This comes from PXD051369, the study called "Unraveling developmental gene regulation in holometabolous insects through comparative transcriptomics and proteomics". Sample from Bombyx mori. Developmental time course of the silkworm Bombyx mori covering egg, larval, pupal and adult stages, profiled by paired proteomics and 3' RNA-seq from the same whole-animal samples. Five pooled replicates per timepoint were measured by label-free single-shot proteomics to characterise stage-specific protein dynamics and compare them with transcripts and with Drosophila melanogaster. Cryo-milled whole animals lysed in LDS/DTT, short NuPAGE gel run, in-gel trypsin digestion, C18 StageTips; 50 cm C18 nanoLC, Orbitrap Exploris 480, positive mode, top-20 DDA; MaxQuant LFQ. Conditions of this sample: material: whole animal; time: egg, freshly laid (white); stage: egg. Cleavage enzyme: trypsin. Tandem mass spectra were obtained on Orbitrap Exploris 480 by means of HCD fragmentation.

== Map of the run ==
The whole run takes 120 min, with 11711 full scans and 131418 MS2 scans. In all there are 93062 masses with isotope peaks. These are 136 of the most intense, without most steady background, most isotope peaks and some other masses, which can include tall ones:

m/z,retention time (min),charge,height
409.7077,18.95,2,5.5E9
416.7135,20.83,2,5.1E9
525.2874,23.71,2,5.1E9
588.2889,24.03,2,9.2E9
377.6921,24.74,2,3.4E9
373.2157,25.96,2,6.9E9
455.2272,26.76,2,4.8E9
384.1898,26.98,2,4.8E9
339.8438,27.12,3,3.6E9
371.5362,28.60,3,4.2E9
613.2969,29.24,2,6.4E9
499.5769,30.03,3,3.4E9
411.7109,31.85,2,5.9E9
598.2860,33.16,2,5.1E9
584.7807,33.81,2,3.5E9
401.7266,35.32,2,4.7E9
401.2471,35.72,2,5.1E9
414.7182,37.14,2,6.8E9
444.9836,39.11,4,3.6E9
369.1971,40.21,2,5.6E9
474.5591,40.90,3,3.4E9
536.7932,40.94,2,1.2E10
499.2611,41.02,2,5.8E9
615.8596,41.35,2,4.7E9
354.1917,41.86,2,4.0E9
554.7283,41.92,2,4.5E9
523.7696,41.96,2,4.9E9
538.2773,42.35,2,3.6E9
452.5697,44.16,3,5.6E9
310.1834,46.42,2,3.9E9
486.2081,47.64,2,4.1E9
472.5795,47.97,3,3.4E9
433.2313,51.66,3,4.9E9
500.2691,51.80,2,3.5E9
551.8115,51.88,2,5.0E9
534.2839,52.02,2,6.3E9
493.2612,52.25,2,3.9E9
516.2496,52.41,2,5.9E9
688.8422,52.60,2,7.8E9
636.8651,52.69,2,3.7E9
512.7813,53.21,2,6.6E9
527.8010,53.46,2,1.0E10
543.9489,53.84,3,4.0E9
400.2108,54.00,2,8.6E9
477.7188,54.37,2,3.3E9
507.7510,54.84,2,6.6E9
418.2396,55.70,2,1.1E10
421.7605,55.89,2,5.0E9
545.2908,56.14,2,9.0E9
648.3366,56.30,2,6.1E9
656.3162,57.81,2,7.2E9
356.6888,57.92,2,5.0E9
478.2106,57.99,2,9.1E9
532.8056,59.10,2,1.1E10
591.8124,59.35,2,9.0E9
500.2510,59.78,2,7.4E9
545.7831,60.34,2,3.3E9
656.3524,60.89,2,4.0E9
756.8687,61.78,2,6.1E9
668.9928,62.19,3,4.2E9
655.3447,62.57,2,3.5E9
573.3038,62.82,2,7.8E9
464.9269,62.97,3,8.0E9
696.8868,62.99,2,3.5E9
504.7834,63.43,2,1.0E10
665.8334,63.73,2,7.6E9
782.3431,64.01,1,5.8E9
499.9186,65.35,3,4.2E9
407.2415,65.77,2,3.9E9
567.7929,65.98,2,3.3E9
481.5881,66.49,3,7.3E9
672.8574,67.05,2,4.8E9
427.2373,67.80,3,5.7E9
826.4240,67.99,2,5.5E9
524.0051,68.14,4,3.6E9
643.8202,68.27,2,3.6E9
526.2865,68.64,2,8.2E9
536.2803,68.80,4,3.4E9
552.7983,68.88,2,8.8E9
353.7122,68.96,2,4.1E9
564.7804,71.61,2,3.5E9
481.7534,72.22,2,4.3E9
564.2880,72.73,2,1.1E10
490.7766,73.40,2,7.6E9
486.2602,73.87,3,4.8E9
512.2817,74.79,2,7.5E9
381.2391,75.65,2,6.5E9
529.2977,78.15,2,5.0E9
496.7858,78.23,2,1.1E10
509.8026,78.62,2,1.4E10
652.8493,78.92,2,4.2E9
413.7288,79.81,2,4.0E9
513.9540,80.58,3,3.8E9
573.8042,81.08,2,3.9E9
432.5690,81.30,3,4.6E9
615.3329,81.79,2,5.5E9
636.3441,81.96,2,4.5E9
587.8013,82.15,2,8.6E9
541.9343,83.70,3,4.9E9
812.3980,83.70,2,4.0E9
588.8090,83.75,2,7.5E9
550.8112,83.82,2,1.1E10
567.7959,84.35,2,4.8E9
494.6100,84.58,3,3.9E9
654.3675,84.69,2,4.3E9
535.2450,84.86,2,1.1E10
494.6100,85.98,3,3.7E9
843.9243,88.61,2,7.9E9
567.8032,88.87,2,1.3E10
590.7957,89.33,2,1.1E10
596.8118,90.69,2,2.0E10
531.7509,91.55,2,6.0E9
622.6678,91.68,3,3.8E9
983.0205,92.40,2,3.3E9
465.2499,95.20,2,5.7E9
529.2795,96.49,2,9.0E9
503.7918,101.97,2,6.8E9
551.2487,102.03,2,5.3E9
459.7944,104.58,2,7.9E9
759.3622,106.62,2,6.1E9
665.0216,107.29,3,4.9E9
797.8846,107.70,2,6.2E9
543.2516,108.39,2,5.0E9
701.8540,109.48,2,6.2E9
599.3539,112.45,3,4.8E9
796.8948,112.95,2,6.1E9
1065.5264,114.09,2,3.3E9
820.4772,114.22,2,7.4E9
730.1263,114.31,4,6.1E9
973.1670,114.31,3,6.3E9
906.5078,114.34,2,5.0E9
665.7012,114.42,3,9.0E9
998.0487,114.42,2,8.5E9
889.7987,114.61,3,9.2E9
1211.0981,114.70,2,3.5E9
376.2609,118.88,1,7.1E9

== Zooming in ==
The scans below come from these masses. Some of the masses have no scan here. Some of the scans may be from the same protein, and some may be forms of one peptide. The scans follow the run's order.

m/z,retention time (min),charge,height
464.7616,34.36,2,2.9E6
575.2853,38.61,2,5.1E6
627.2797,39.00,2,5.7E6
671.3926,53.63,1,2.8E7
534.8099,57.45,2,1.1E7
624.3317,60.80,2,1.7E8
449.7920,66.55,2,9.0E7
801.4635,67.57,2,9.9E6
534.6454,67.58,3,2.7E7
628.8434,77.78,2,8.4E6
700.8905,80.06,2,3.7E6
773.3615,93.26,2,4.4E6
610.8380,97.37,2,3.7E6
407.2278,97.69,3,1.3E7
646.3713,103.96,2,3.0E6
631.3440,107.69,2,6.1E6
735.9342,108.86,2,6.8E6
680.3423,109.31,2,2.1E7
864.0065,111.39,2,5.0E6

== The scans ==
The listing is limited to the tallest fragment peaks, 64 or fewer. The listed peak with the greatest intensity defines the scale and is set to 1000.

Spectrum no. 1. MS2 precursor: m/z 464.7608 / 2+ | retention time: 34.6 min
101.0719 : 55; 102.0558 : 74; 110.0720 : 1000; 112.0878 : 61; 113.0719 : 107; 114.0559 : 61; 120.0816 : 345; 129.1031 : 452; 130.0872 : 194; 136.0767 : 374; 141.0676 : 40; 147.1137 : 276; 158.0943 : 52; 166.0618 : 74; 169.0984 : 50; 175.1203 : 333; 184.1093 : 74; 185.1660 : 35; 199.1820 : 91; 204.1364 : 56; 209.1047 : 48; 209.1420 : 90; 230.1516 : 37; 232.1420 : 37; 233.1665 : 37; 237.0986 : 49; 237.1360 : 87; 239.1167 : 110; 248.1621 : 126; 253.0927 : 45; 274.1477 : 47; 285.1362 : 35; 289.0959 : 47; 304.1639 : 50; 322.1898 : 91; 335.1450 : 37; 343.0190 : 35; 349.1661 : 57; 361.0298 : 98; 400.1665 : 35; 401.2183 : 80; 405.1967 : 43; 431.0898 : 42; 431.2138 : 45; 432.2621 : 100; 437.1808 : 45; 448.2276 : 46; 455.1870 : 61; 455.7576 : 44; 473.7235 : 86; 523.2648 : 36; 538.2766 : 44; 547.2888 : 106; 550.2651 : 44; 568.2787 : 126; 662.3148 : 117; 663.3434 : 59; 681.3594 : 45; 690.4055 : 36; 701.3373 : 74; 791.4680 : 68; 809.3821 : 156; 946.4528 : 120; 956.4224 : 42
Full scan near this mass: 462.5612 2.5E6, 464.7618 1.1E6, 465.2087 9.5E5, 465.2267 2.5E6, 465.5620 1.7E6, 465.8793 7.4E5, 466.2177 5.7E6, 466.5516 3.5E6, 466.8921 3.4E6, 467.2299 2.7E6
What each peak is: y1 (147.1137) | y2 (248.1621) | y6 (690.4055) | y7 (791.4680) | b2 (239.1167) | b4 (455.1870) | b5 (568.2787) | b6 (681.3594) | y1-H2O (129.1031) | y1-NH3 (130.0872) | y2-H2O (230.1516) | b4-H2O (437.1808) | b5-H2O (550.2651) | b6-H2O (663.3434) | precursor-H2O++ (455.7576) | int. TTDL (431.2138) | H immonium (110.0720)
Possible identities:
  HTTDLLTK 0.99

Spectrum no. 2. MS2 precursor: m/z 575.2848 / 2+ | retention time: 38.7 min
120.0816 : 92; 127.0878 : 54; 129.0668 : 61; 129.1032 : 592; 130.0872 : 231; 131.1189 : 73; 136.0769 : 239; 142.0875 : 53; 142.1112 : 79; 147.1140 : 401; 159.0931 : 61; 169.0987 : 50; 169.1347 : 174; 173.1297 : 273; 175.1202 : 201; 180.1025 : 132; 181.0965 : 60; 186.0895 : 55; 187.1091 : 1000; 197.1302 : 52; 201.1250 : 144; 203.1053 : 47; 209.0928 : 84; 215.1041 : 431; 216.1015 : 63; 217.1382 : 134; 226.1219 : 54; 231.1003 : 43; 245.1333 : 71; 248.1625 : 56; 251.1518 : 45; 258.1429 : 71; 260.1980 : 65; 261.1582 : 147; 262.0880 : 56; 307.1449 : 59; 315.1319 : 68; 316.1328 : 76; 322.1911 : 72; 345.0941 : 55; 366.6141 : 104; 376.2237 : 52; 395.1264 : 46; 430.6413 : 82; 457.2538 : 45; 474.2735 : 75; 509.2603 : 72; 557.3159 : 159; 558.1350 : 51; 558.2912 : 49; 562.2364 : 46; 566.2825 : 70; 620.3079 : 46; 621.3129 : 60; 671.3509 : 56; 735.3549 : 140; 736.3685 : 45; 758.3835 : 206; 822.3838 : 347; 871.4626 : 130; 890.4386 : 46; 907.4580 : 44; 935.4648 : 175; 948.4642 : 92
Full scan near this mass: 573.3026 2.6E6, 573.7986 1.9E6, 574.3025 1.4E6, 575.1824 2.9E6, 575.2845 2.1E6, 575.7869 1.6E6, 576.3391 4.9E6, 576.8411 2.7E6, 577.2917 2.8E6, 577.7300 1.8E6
What each peak is: y1 (147.1140) | y2 (261.1582) | y4 (474.2735) | y5 (621.3129) | y6 (735.3549) | y7 (822.3838) | y8 (935.4648) | b2 (215.1041) | y1-H2O (129.1032) | y1-NH3 (130.0872) | y6-CH4SO (671.3509) | y7-CH4SO (758.3835) | y9-NH3++ (509.2603) | a2 (187.1091) | precursor-H2O++ (566.2825)
Possible identities:
  DVLSNM(ox)NVNK 0.99

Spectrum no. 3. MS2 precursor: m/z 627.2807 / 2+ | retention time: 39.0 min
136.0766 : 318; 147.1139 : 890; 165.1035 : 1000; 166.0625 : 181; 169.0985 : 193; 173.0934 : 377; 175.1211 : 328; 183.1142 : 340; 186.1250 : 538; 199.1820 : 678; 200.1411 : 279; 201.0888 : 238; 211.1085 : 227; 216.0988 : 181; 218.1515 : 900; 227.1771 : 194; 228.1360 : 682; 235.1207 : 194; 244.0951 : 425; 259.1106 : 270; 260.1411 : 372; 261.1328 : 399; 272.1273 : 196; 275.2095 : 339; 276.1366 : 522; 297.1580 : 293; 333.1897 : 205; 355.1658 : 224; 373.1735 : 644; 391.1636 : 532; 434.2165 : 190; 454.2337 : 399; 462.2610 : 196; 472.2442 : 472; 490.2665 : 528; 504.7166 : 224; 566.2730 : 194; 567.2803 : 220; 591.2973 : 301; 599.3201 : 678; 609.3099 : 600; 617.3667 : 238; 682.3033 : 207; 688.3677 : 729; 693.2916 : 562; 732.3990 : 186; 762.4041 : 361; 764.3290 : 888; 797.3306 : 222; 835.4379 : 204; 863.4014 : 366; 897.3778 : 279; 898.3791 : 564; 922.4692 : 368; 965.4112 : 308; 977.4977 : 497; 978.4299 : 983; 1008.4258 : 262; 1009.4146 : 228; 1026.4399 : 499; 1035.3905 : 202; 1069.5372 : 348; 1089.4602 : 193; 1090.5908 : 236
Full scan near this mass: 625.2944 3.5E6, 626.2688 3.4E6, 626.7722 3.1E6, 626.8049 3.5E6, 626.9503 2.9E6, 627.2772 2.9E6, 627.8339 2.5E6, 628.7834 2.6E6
What each peak is: y1 (147.1139) | y2 (218.1515) | y6 (693.2916) | y7 (764.3290) | y8 (863.4014) | y9 (978.4299) | b2 (276.1366) | b3 (391.1636) | y2-H2O (200.1411) | y10-NH3 (1089.4602) | b2-NH3 (259.1106) | int. VAG (228.1360)
Possible identities:
  FQDVAGC(cam)EEAK 0.99
Apparently also in the isolation window: GKFSFPSKDNK, 2+, precursor 627.83. Ions: b2 (186.1250) | y6 (688.3677) | y7 (835.4379) | y8 (922.4692) | y9 (1069.5372)

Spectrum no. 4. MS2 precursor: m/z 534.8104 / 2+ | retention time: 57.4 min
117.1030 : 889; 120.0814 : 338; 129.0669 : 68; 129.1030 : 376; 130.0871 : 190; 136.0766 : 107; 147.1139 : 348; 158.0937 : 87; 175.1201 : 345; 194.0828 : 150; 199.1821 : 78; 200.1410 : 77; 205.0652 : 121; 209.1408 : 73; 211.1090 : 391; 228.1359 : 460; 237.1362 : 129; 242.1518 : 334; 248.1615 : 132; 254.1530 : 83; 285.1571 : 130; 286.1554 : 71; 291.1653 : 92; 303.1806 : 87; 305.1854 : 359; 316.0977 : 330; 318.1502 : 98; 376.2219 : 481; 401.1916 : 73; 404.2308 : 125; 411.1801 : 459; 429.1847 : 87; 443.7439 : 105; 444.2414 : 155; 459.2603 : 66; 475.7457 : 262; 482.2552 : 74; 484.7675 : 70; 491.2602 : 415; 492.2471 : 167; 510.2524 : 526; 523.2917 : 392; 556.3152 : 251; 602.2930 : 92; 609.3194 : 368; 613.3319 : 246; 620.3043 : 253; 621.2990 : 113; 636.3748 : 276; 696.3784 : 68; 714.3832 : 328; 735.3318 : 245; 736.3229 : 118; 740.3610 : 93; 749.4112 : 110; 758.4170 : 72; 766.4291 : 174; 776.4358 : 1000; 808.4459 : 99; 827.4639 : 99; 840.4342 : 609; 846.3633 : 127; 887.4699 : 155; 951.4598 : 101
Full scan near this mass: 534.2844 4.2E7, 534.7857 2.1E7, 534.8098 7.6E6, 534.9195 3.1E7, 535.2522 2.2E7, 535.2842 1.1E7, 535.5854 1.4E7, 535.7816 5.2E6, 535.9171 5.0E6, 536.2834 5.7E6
What each peak is: y1 (147.1139) | y3 (305.1854) | y5 (459.2603) | y6 (556.3152) | y7 (613.3319) | y8 (714.3832) | y9 (827.4639) | b2 (129.0669) | b3 (242.1518) | y1-H2O (129.1030) | y1-NH3 (130.0871) | y8-H2O (696.3784)
Possible identities:
  GALLTGPPGTGK 0.99
Apparently also in the isolation window: SWHVVMQDESTQR, 3+, precursor 534.92. Ions: y1 (175.1201) | y2 (303.1806) | y3 (404.2308) | b3 (411.1801) | y4 (491.2602) | b4 (510.2524) | b5 (609.3194) | y5 (620.3043) | y6 (735.3318) | b6 (740.3610)

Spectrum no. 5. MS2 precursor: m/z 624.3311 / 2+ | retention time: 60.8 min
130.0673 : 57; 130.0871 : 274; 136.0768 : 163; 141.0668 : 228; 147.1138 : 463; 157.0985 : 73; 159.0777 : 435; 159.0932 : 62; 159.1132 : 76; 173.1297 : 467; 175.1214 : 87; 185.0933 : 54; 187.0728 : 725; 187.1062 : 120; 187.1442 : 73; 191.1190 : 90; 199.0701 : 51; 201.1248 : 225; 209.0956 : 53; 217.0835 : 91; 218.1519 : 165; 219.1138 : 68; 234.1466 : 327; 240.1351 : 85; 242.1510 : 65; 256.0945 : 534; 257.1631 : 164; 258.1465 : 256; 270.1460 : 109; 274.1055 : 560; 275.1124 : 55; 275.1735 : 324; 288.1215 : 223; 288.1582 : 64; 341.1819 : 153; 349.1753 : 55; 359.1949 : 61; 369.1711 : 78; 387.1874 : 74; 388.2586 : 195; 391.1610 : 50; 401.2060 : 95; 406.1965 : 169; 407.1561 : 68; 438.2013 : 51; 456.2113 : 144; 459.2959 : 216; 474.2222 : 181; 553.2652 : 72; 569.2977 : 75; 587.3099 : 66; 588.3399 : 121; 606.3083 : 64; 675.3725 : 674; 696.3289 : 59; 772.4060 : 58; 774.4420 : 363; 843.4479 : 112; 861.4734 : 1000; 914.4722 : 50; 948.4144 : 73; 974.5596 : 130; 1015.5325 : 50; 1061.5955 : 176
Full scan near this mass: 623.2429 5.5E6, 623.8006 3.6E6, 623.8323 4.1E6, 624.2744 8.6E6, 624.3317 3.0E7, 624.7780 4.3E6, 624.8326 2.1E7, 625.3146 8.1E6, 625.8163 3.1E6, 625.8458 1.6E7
What each peak is: y1 (147.1138) | y2 (275.1735) | y3 (388.2586) | y4 (459.2959) | y5 (588.3399) | y6 (675.3725) | y7 (774.4420) | y8 (861.4734) | y9 (974.5596) | y10 (1061.5955) | b2 (187.0728) | b3 (274.1055) | b4 (387.1874) | b5 (474.2222) | y1-NH3 (130.0871) | y2-H2O (257.1631) | y2-NH3 (258.1465) | y11-NH3++ (587.3099) | b3-H2O (256.0945) | b5-H2O (456.2113) | a2 (159.0777) | a4 (359.1949) | int. SL-CO (173.1297) | int. SL (201.1248) | int. ES (217.0835) | int. IQ (242.1510) | int. SLS-H2O (270.1460) | int. SEA (288.1215) | int. SLS (288.1582) | int. SEAI (401.2060)
Possible identities:
  GESLSVSEAIQK 0.99

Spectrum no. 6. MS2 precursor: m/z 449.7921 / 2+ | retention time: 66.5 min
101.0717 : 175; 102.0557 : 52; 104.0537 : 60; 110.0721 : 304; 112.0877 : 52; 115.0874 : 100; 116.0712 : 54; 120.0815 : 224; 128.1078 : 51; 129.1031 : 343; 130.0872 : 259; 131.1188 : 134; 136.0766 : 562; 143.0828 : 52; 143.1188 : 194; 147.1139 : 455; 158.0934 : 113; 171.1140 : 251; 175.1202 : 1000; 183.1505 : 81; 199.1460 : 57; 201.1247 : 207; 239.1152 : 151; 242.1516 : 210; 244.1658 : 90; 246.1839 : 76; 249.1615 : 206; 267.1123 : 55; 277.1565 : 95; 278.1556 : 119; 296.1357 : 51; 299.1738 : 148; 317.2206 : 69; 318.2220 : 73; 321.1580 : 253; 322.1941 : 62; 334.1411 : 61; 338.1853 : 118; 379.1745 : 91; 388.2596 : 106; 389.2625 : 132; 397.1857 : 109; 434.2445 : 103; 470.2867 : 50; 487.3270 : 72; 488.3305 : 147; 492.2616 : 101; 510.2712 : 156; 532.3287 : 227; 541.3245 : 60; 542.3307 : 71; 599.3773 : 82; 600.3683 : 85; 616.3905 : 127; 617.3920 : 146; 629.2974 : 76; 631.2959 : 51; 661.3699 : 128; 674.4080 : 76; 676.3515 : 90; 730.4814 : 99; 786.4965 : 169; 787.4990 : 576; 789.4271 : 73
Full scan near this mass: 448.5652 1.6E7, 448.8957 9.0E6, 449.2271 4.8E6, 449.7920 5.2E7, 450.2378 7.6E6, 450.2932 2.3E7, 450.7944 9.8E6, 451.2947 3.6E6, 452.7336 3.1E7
What each peak is: -
Possible identities: unknown

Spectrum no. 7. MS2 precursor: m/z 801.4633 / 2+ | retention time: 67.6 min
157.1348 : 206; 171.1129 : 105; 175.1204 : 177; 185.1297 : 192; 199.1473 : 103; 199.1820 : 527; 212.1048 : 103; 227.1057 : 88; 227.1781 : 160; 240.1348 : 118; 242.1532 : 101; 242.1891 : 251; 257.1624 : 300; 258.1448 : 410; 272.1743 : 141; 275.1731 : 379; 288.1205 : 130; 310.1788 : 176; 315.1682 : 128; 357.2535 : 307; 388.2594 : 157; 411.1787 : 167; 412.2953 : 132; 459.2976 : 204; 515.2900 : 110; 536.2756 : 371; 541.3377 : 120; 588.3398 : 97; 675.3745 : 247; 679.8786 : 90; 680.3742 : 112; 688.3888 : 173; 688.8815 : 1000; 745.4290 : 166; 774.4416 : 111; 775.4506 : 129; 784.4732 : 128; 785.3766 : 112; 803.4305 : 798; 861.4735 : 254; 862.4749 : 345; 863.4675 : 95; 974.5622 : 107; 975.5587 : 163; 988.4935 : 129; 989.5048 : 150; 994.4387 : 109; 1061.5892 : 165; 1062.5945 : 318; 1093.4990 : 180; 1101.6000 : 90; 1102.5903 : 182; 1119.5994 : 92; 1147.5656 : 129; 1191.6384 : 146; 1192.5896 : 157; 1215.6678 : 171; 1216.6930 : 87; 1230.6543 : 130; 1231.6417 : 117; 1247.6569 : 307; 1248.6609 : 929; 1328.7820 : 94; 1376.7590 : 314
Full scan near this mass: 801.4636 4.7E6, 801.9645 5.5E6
Against scan 5, this peptide measures about 354.26 Da heavier. The peaks in common include scan 5's y3, y4, y5, y6, y7, y8, y9 and y10. Shifted by that mass: that scan's b2 to 541.3377 (b5 here).
What each peak is: y2 (275.1731) | y3 (388.2594) | y4 (459.2976) | y5 (588.3398) | y6 (675.3745) | y7 (774.4416) | y8 (861.4735) | y9 (974.5622) | y10 (1061.5892) | y12 (1247.6569) | y13++ (688.3888) | b2 (227.1781) | b4 (412.2953) | b5 (541.3377) | y2-H2O (257.1624) | y2-NH3 (258.1448) | a2 (199.1820) | int. SEA (288.1205) | int. KGE (315.1682)
Possible identities:
  LLKGESLSVSEAIQK 0.99

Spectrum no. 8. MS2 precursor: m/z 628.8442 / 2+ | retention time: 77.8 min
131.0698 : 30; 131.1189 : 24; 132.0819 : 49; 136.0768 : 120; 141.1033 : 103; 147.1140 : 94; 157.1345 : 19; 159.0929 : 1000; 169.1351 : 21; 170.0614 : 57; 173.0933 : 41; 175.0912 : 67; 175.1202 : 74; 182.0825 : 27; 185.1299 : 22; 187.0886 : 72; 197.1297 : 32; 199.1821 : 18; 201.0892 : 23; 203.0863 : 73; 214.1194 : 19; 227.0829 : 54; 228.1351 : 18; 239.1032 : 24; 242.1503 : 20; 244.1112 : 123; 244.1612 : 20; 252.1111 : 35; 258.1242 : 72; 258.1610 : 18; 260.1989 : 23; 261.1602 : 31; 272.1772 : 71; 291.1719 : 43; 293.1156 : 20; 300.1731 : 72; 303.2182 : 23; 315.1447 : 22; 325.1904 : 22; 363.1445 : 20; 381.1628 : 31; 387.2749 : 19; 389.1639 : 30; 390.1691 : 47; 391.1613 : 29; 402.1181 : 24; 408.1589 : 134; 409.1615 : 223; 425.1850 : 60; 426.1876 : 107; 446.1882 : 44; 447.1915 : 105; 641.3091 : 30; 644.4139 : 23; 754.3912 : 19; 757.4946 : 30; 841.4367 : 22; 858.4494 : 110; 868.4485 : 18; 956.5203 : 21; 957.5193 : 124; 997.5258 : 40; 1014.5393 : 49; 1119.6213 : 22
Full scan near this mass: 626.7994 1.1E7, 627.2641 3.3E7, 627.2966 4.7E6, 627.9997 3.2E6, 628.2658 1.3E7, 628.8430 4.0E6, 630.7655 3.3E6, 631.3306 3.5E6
What each peak is: y1 (147.1140) | y2 (260.1989) | y9 (1119.6213) | b2 (252.1111) | b5 (641.3091) | b6 (754.3912) | y5-NH3++ (300.1731) | b3-H2O (363.1445)
Possible identities:
  HNEFILNELK 0.90

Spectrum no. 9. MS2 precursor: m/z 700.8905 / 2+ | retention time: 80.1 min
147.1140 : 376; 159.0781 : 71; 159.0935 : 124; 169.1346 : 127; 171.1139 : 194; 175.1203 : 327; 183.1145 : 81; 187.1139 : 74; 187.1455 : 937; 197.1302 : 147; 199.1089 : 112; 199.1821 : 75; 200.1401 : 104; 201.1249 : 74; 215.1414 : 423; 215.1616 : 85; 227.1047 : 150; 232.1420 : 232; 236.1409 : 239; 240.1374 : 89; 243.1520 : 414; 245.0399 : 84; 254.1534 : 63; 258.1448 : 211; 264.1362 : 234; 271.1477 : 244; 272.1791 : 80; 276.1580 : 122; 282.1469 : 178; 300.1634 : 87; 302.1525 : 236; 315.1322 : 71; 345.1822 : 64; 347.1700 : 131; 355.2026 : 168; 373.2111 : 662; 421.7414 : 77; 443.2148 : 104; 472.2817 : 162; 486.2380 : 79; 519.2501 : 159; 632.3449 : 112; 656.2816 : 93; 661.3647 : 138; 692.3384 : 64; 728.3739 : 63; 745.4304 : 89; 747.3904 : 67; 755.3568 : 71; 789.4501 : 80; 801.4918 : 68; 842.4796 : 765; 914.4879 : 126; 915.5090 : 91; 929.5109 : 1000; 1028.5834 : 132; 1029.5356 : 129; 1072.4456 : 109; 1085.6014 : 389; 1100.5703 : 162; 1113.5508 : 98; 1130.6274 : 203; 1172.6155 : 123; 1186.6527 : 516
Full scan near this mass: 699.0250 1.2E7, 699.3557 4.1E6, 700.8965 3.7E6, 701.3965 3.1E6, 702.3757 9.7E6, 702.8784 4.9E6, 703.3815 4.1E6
What each peak is: y1 (175.1203) | y4 (519.2501) | y5 (632.3449) | y6 (745.4304) | y7 (842.4796) | y7++ (421.7414) | y8 (929.5109) | y9 (1028.5834) | y10 (1085.6014) | y11 (1186.6527) | b2 (215.1414) | b4 (373.2111) | b5 (472.2817) | b2-H2O (197.1302) | b4-H2O (355.2026) | a2 (187.1455) | int. TG (159.0781) | int. TGV-H2O (240.1374) | int. TGV (258.1448) | int. TGVS (345.1822)
Possible identities:
  TLTGVSPLITNER 0.90

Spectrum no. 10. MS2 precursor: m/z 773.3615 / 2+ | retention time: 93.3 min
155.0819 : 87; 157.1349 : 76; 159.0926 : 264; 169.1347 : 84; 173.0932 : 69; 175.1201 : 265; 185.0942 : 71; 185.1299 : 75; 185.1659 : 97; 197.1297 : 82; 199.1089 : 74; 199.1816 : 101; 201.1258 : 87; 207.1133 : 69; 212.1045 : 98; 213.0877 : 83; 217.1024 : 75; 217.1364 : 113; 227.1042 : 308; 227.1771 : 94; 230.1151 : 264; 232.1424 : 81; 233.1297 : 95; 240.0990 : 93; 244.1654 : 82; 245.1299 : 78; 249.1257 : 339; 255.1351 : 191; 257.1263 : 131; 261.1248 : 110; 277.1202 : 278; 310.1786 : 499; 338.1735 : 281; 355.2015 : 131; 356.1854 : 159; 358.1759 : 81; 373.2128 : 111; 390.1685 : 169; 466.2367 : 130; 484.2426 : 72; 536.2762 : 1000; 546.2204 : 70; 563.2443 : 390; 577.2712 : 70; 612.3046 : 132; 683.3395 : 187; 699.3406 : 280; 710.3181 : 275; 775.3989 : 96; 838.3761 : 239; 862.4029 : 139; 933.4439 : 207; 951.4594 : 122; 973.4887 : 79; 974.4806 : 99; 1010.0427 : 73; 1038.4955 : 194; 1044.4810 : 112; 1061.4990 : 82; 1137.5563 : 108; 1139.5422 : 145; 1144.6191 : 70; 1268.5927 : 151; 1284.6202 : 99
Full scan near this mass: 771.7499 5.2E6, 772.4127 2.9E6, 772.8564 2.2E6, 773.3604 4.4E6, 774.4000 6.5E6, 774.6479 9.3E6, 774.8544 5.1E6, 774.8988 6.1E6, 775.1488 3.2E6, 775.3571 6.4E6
What each peak is: y1 (175.1201) | y4 (563.2443) | y5 (710.3181) | y6 (838.3761) | y7 (951.4594) | y8 (1038.4955) | y9 (1139.5422) | y10 (1268.5927) | b2 (277.1202) | y4-NH3 (546.2204) | b9-H2O (1061.4990) | a2 (249.1257)
Possible identities:
  FEETSLQFPMC(cam)R isolated at M+1 0.90

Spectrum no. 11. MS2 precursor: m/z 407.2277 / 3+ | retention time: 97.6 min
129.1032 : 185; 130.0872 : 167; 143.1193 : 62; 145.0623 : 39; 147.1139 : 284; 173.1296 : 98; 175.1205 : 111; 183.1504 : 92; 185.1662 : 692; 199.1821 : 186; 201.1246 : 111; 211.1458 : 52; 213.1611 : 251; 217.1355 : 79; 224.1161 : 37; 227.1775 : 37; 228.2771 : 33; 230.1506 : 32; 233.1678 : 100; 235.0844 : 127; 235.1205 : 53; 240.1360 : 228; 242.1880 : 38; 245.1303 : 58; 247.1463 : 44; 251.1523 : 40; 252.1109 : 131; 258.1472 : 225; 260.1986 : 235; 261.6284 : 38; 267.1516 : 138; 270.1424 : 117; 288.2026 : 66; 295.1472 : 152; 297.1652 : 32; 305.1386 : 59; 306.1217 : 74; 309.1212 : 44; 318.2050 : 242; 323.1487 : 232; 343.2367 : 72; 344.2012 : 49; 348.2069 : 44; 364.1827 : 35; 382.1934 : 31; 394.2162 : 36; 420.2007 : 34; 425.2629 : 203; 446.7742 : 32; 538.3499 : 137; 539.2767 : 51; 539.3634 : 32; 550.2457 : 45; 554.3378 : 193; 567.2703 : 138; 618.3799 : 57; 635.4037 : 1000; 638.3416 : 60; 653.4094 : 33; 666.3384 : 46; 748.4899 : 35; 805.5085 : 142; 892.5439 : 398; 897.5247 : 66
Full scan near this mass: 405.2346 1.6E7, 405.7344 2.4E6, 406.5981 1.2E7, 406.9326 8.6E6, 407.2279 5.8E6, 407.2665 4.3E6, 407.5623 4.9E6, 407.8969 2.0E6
What each peak is: y1 (147.1139) | y2 (260.1986) | y4 (554.3378) | y5 (653.4094) | y7 (897.5247) | b3 (323.1487) | b4 (420.2007) | b5 (567.2703) | b6 (666.3384) | y1-H2O (129.1032) | y1-NH3 (130.0872) | y2-H2O (242.1880) | b3-H2O (305.1386) | b3-NH3 (306.1217) | b5-NH3 (550.2457) | a5 (539.2767) | a6 (638.3416) | int. PFV (344.2012) | int. FVF (394.2162)
Possible identities:
  ANHPFVFFLK 0.99
Apparently also in the isolation window: VLISGLPLHIR, 3+, precursor 406.60. Ions: y1 (175.1205) | b2 (213.1611) | y2 (288.2026) | y3 (425.2629) | y4 (538.3499) | y5 (635.4037) | y6 (748.4899) | y7 (805.5085) | y8 (892.5439)

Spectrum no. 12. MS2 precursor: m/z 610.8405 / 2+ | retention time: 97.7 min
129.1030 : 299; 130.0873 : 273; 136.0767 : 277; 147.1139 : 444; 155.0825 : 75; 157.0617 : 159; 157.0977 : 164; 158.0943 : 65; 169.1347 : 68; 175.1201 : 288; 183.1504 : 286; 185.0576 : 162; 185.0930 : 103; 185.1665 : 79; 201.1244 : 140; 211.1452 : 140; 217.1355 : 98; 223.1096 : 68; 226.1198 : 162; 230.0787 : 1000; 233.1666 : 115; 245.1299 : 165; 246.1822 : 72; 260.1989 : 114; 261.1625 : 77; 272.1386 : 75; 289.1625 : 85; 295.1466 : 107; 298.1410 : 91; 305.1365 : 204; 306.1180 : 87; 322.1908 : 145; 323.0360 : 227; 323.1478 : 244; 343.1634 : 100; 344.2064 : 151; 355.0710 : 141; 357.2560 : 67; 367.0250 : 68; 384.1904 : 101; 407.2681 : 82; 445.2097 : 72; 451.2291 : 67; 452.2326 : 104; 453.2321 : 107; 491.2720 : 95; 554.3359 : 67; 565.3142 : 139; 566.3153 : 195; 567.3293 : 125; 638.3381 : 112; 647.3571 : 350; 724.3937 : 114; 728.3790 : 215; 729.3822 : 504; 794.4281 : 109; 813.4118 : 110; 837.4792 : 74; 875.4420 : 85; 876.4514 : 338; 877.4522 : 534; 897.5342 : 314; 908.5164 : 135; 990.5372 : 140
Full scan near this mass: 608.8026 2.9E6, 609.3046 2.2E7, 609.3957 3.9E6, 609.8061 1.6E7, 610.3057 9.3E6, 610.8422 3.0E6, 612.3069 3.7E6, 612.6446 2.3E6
What each peak is: y1 (147.1139) | y2 (260.1989) | y3 (407.2681) | y4 (554.3359) | y7 (897.5342) | b3 (323.1478) | b7 (813.4118) | y1-H2O (129.1030) | y1-NH3 (130.0873) | b3-H2O (305.1365) | b3-NH3 (306.1180) | a2 (158.0943)
Possible identities:
  ANHPFVFFLK isolated at M+1 0.99

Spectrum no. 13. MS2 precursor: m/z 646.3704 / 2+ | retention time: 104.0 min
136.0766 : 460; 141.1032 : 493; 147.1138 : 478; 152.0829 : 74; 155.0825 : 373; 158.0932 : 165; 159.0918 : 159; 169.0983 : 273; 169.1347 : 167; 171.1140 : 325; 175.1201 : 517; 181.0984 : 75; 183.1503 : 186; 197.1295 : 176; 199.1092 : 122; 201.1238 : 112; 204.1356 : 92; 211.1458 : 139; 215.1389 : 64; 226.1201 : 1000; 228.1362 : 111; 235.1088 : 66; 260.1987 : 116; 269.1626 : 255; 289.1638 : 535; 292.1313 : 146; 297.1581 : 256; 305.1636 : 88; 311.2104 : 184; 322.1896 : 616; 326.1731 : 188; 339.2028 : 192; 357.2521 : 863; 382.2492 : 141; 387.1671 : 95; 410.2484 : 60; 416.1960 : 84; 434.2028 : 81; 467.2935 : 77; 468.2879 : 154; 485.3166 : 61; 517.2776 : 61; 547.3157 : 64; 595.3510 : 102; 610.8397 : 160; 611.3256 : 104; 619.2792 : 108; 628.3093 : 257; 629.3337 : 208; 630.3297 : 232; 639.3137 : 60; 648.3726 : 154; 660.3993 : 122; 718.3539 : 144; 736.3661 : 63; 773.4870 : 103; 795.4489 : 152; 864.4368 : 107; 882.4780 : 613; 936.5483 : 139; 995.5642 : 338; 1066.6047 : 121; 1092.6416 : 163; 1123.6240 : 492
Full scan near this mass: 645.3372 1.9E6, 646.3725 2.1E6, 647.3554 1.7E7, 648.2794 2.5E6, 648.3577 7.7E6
What each peak is: y1 (147.1138) | y5 (547.3157) | y6 (660.3993) | y7 (773.4870) | y8 (936.5483) | b3 (228.1362) | y6-NH3++ (322.1896) | Y immonium (136.0766)
Possible identities:
  AGVQYILDSVVK 0.98

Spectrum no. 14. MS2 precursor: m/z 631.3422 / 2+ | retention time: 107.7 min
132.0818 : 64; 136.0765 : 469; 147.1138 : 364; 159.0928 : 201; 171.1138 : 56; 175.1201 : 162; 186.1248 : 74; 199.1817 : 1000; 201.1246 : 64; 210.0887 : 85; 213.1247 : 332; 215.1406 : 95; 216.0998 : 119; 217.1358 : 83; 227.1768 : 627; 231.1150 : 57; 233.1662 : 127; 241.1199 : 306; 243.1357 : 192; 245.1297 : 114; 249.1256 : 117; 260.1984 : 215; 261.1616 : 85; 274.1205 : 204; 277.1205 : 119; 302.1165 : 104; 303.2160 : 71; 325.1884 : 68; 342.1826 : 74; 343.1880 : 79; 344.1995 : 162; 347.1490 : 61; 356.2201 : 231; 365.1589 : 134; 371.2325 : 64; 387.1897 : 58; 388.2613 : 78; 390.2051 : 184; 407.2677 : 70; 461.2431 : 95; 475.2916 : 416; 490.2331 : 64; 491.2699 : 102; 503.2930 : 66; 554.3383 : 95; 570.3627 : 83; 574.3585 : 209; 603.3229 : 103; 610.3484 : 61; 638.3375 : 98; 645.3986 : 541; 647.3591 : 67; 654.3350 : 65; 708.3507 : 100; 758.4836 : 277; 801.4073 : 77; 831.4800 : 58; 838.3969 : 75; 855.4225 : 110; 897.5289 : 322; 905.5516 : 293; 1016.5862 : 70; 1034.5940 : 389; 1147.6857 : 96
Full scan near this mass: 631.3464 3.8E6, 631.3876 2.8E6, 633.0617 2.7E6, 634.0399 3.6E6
Relative to scan 11, this peptide measures about 42.01 Da heavier. Recurring here: scan 11's y1, y2, y4 and y7. Shifted by that mass: scan 11's b3 to 365.1589, b6 to 708.3507.
What each peak is: y1 (147.1138) | y2 (260.1984) | y3 (407.2677) | y4 (554.3383) | y7 (897.5289) | y8 (1034.5940) | b3 (365.1589) | b6 (708.3507) | b7 (855.4225) | b2-H2O (210.0887) | b3-H2O (347.1490) | b7-NH3 (838.3969)
Possible identities:
  (ac)-ANHPFVFFLK 0.70

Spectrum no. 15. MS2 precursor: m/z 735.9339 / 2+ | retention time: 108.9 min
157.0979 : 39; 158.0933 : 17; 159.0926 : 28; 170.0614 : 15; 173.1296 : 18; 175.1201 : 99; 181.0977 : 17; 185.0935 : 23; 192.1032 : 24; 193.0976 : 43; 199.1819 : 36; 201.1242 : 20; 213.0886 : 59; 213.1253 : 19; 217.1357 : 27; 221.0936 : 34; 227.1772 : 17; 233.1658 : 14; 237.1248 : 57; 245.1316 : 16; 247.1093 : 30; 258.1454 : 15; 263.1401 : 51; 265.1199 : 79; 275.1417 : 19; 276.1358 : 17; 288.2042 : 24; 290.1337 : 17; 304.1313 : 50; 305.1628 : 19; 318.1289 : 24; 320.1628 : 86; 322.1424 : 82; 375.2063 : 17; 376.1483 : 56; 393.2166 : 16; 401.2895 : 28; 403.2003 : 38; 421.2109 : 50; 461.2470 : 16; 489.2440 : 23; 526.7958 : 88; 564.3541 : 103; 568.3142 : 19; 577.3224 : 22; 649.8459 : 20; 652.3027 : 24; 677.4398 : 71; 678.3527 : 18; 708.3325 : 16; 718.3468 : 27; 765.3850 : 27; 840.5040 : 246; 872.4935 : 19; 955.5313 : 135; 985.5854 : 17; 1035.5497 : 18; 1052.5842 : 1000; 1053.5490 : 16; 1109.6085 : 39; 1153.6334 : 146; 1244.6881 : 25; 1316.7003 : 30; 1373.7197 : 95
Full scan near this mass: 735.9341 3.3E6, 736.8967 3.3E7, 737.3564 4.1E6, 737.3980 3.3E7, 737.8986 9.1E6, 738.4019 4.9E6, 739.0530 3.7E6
What each peak is: y1 (175.1201) | y8 (872.4935) | y9 (985.5854) | y12 (1244.6881) | b2 (227.1772) | y1-NH3 (158.0933) | a2 (199.1819)
Possible identities:
  ILSTAIDDALLVAR 0.90
Apparently also in the isolation window: VGYTPDYIYLLR, 2+, precursor 736.90. Ions: b2 (157.0979) | y2 (288.2042) | b3 (320.1628) | y3 (401.2895) | b4 (421.2109) | y4 (564.3541) | y5 (677.4398) | y6 (840.5040) | y7 (955.5313) | y8 (1052.5842) | y9 (1153.6334) | y10 (1316.7003) | y11 (1373.7197)

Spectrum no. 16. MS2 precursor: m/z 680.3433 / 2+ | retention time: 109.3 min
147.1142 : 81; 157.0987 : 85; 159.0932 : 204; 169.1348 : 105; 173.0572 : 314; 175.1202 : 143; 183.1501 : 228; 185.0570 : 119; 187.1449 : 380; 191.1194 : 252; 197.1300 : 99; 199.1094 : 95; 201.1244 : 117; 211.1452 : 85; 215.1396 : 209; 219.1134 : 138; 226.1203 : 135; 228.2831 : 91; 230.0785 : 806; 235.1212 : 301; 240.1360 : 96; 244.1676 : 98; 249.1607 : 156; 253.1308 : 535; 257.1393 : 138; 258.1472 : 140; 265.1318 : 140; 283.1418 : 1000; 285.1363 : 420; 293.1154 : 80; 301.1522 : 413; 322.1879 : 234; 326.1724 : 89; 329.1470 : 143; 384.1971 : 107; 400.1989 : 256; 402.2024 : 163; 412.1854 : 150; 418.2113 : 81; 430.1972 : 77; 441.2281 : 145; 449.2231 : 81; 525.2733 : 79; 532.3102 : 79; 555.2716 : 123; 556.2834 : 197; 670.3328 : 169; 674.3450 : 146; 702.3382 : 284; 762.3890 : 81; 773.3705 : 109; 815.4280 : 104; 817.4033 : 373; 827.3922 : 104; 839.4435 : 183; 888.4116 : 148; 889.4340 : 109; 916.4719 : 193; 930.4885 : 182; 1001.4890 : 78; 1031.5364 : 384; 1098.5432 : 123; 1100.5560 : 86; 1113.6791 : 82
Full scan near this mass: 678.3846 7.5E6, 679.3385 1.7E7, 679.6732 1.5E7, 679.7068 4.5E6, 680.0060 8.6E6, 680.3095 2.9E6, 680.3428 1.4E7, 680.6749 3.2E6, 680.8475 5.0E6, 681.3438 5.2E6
What each peak is: y2 (253.1308) | y3 (400.1989) | y6 (670.3328) | y7 (817.4033) | y8 (930.4885) | y9 (1031.5364) | b2 (173.0572) | b3 (230.0785) | b4 (329.1470) | b5 (430.1972) | y2-H2O (235.1212) | b5-H2O (412.1854) | b6-H2O (525.2733) | a4 (301.1522) | a5 (402.2024) | int. GVT-H2O (240.1360) | int. GVT (258.1472) | int. FNGV (418.2113) | int. GVFH (441.2281)
Possible identities:
  GDGVTLFNGVFHP 0.99

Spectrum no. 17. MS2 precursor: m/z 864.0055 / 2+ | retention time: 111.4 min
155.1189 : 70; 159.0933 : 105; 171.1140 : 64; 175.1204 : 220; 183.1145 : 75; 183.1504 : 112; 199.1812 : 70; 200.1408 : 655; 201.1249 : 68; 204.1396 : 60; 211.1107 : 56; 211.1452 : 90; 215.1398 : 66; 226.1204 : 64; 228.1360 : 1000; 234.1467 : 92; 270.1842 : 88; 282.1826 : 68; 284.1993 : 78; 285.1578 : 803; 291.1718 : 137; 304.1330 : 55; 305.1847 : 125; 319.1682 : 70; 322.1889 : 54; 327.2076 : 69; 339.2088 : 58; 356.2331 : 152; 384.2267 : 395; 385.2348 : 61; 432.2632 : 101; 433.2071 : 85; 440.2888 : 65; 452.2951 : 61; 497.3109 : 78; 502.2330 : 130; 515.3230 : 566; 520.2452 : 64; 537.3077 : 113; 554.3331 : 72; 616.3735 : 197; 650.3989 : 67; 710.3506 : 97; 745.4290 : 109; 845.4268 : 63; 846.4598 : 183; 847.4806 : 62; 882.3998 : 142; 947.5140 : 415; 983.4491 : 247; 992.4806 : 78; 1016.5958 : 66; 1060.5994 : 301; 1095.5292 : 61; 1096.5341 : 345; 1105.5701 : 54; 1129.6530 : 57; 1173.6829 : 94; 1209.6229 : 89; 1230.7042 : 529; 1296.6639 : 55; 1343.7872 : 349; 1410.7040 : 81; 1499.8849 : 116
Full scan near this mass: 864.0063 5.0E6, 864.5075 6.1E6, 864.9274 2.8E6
What each peak is: y2 (234.1467) | y3 (305.1847) | y5 (515.3230) | y6 (616.3735) | y8 (846.4598) | y9 (947.5140) | y10 (1060.5994) | y11 (1173.6829) | y12 (1230.7042) | y13 (1343.7872) | y15 (1499.8849) | b2 (228.1360) | b3 (285.1578) | b4 (384.2267) | b5 (497.3109) | b6 (554.3331) | b2-NH3 (211.1107) | b6-NH3 (537.3077) | b7-NH3 (650.3989) | a2 (200.1408) | a4 (356.2331) | int. IG (171.1140) | int. PI-CO (183.1504) | int. PI (211.1452) | int. IT (215.1398) | int. IGV (270.1842) | int. PIA (282.1826) | int. IGL (284.1993) | int. GVIG (327.2076)
Possible identities:
  NIGVIGLITTETPIASK 0.99

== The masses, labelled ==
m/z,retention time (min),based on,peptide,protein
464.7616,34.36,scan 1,HTTDLLTK,AAA+ ATPase domain-containing protein (A0A8R1WFB2)
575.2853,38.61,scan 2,DVLSNM(ox)NVNK,Antichymotrypsin-2 (P80034)
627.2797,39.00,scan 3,FQDVAGC(cam)EEAK,AAA+ ATPase domain-containing protein (A0A8R1WFB2)
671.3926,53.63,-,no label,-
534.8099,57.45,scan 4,GALLTGPPGTGK,AAA+ ATPase domain-containing protein (A0A8R1WFB2)
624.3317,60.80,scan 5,GESLSVSEAIQK,Antichymotrypsin-2 (P80034)
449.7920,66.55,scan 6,no label,-
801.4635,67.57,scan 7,LLKGESLSVSEAIQK,Antichymotrypsin-2 (P80034)
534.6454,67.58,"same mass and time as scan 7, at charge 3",LLKGESLSVSEAIQK,Antichymotrypsin-2 (P80034)
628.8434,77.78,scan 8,HNEFILNELK,Alpha-mannosidase (A0A8R2QVI5)
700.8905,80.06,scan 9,TLTGVSPLITNER,CHK kinase-like domain-containing protein (A0A8R2DNN7)
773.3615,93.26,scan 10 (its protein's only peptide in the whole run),FEETSLQFPMC(cam)R isolated at M+1,Apyrase (A0A8R1WP37) (rests on one peptide)
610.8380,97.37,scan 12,ANHPFVFFLK isolated at M+1,Antichymotrypsin-2 (P80034)
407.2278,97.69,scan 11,ANHPFVFFLK,Antichymotrypsin-2 (P80034)
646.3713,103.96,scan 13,AGVQYILDSVVK,Alpha-mannosidase (A0A8R2QVI5)
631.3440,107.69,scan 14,(ac)-ANHPFVFFLK (uncertain),"Antichymotrypsin-2 (P80034), if the peptide is right"
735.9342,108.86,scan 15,ILSTAIDDALLVAR,Alpha-mannosidase (A0A8R2QVI5)
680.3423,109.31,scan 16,GDGVTLFNGVFHP,Antichymotrypsin-2 (P80034)
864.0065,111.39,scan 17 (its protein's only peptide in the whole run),NIGVIGLITTETPIASK,Apyrase (A0A8R1WP37) (rests on one peptide)

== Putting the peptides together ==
- Scans 1, 3 and 4: 3 peptides of AAA+ ATPase domain-containing protein (101745802, A0A8R1WFB2). These scans cover residues 280-290, 316-327 and 682-689 of its 773 residues.
- Scans 2, 5, 7, 11, 12 and 16: 5 peptides of Antichymotrypsin-2 (P80034). These scans cover residues 284-293, 304-318 and 353-375 of its 375 residues. Scan 14 may belong here too.
- Scans 8, 13 and 15: 3 peptides of Alpha-mannosidase (A0A8R2QVI5). These scans cover residues 82-93, 411-420 and 447-460 of its 1035 residues.
- Scans 10 and 17: 2 peptides of Apyrase (A0A8R1WP37). These scans cover residues 37-48 and 164-180 of its 539 residues.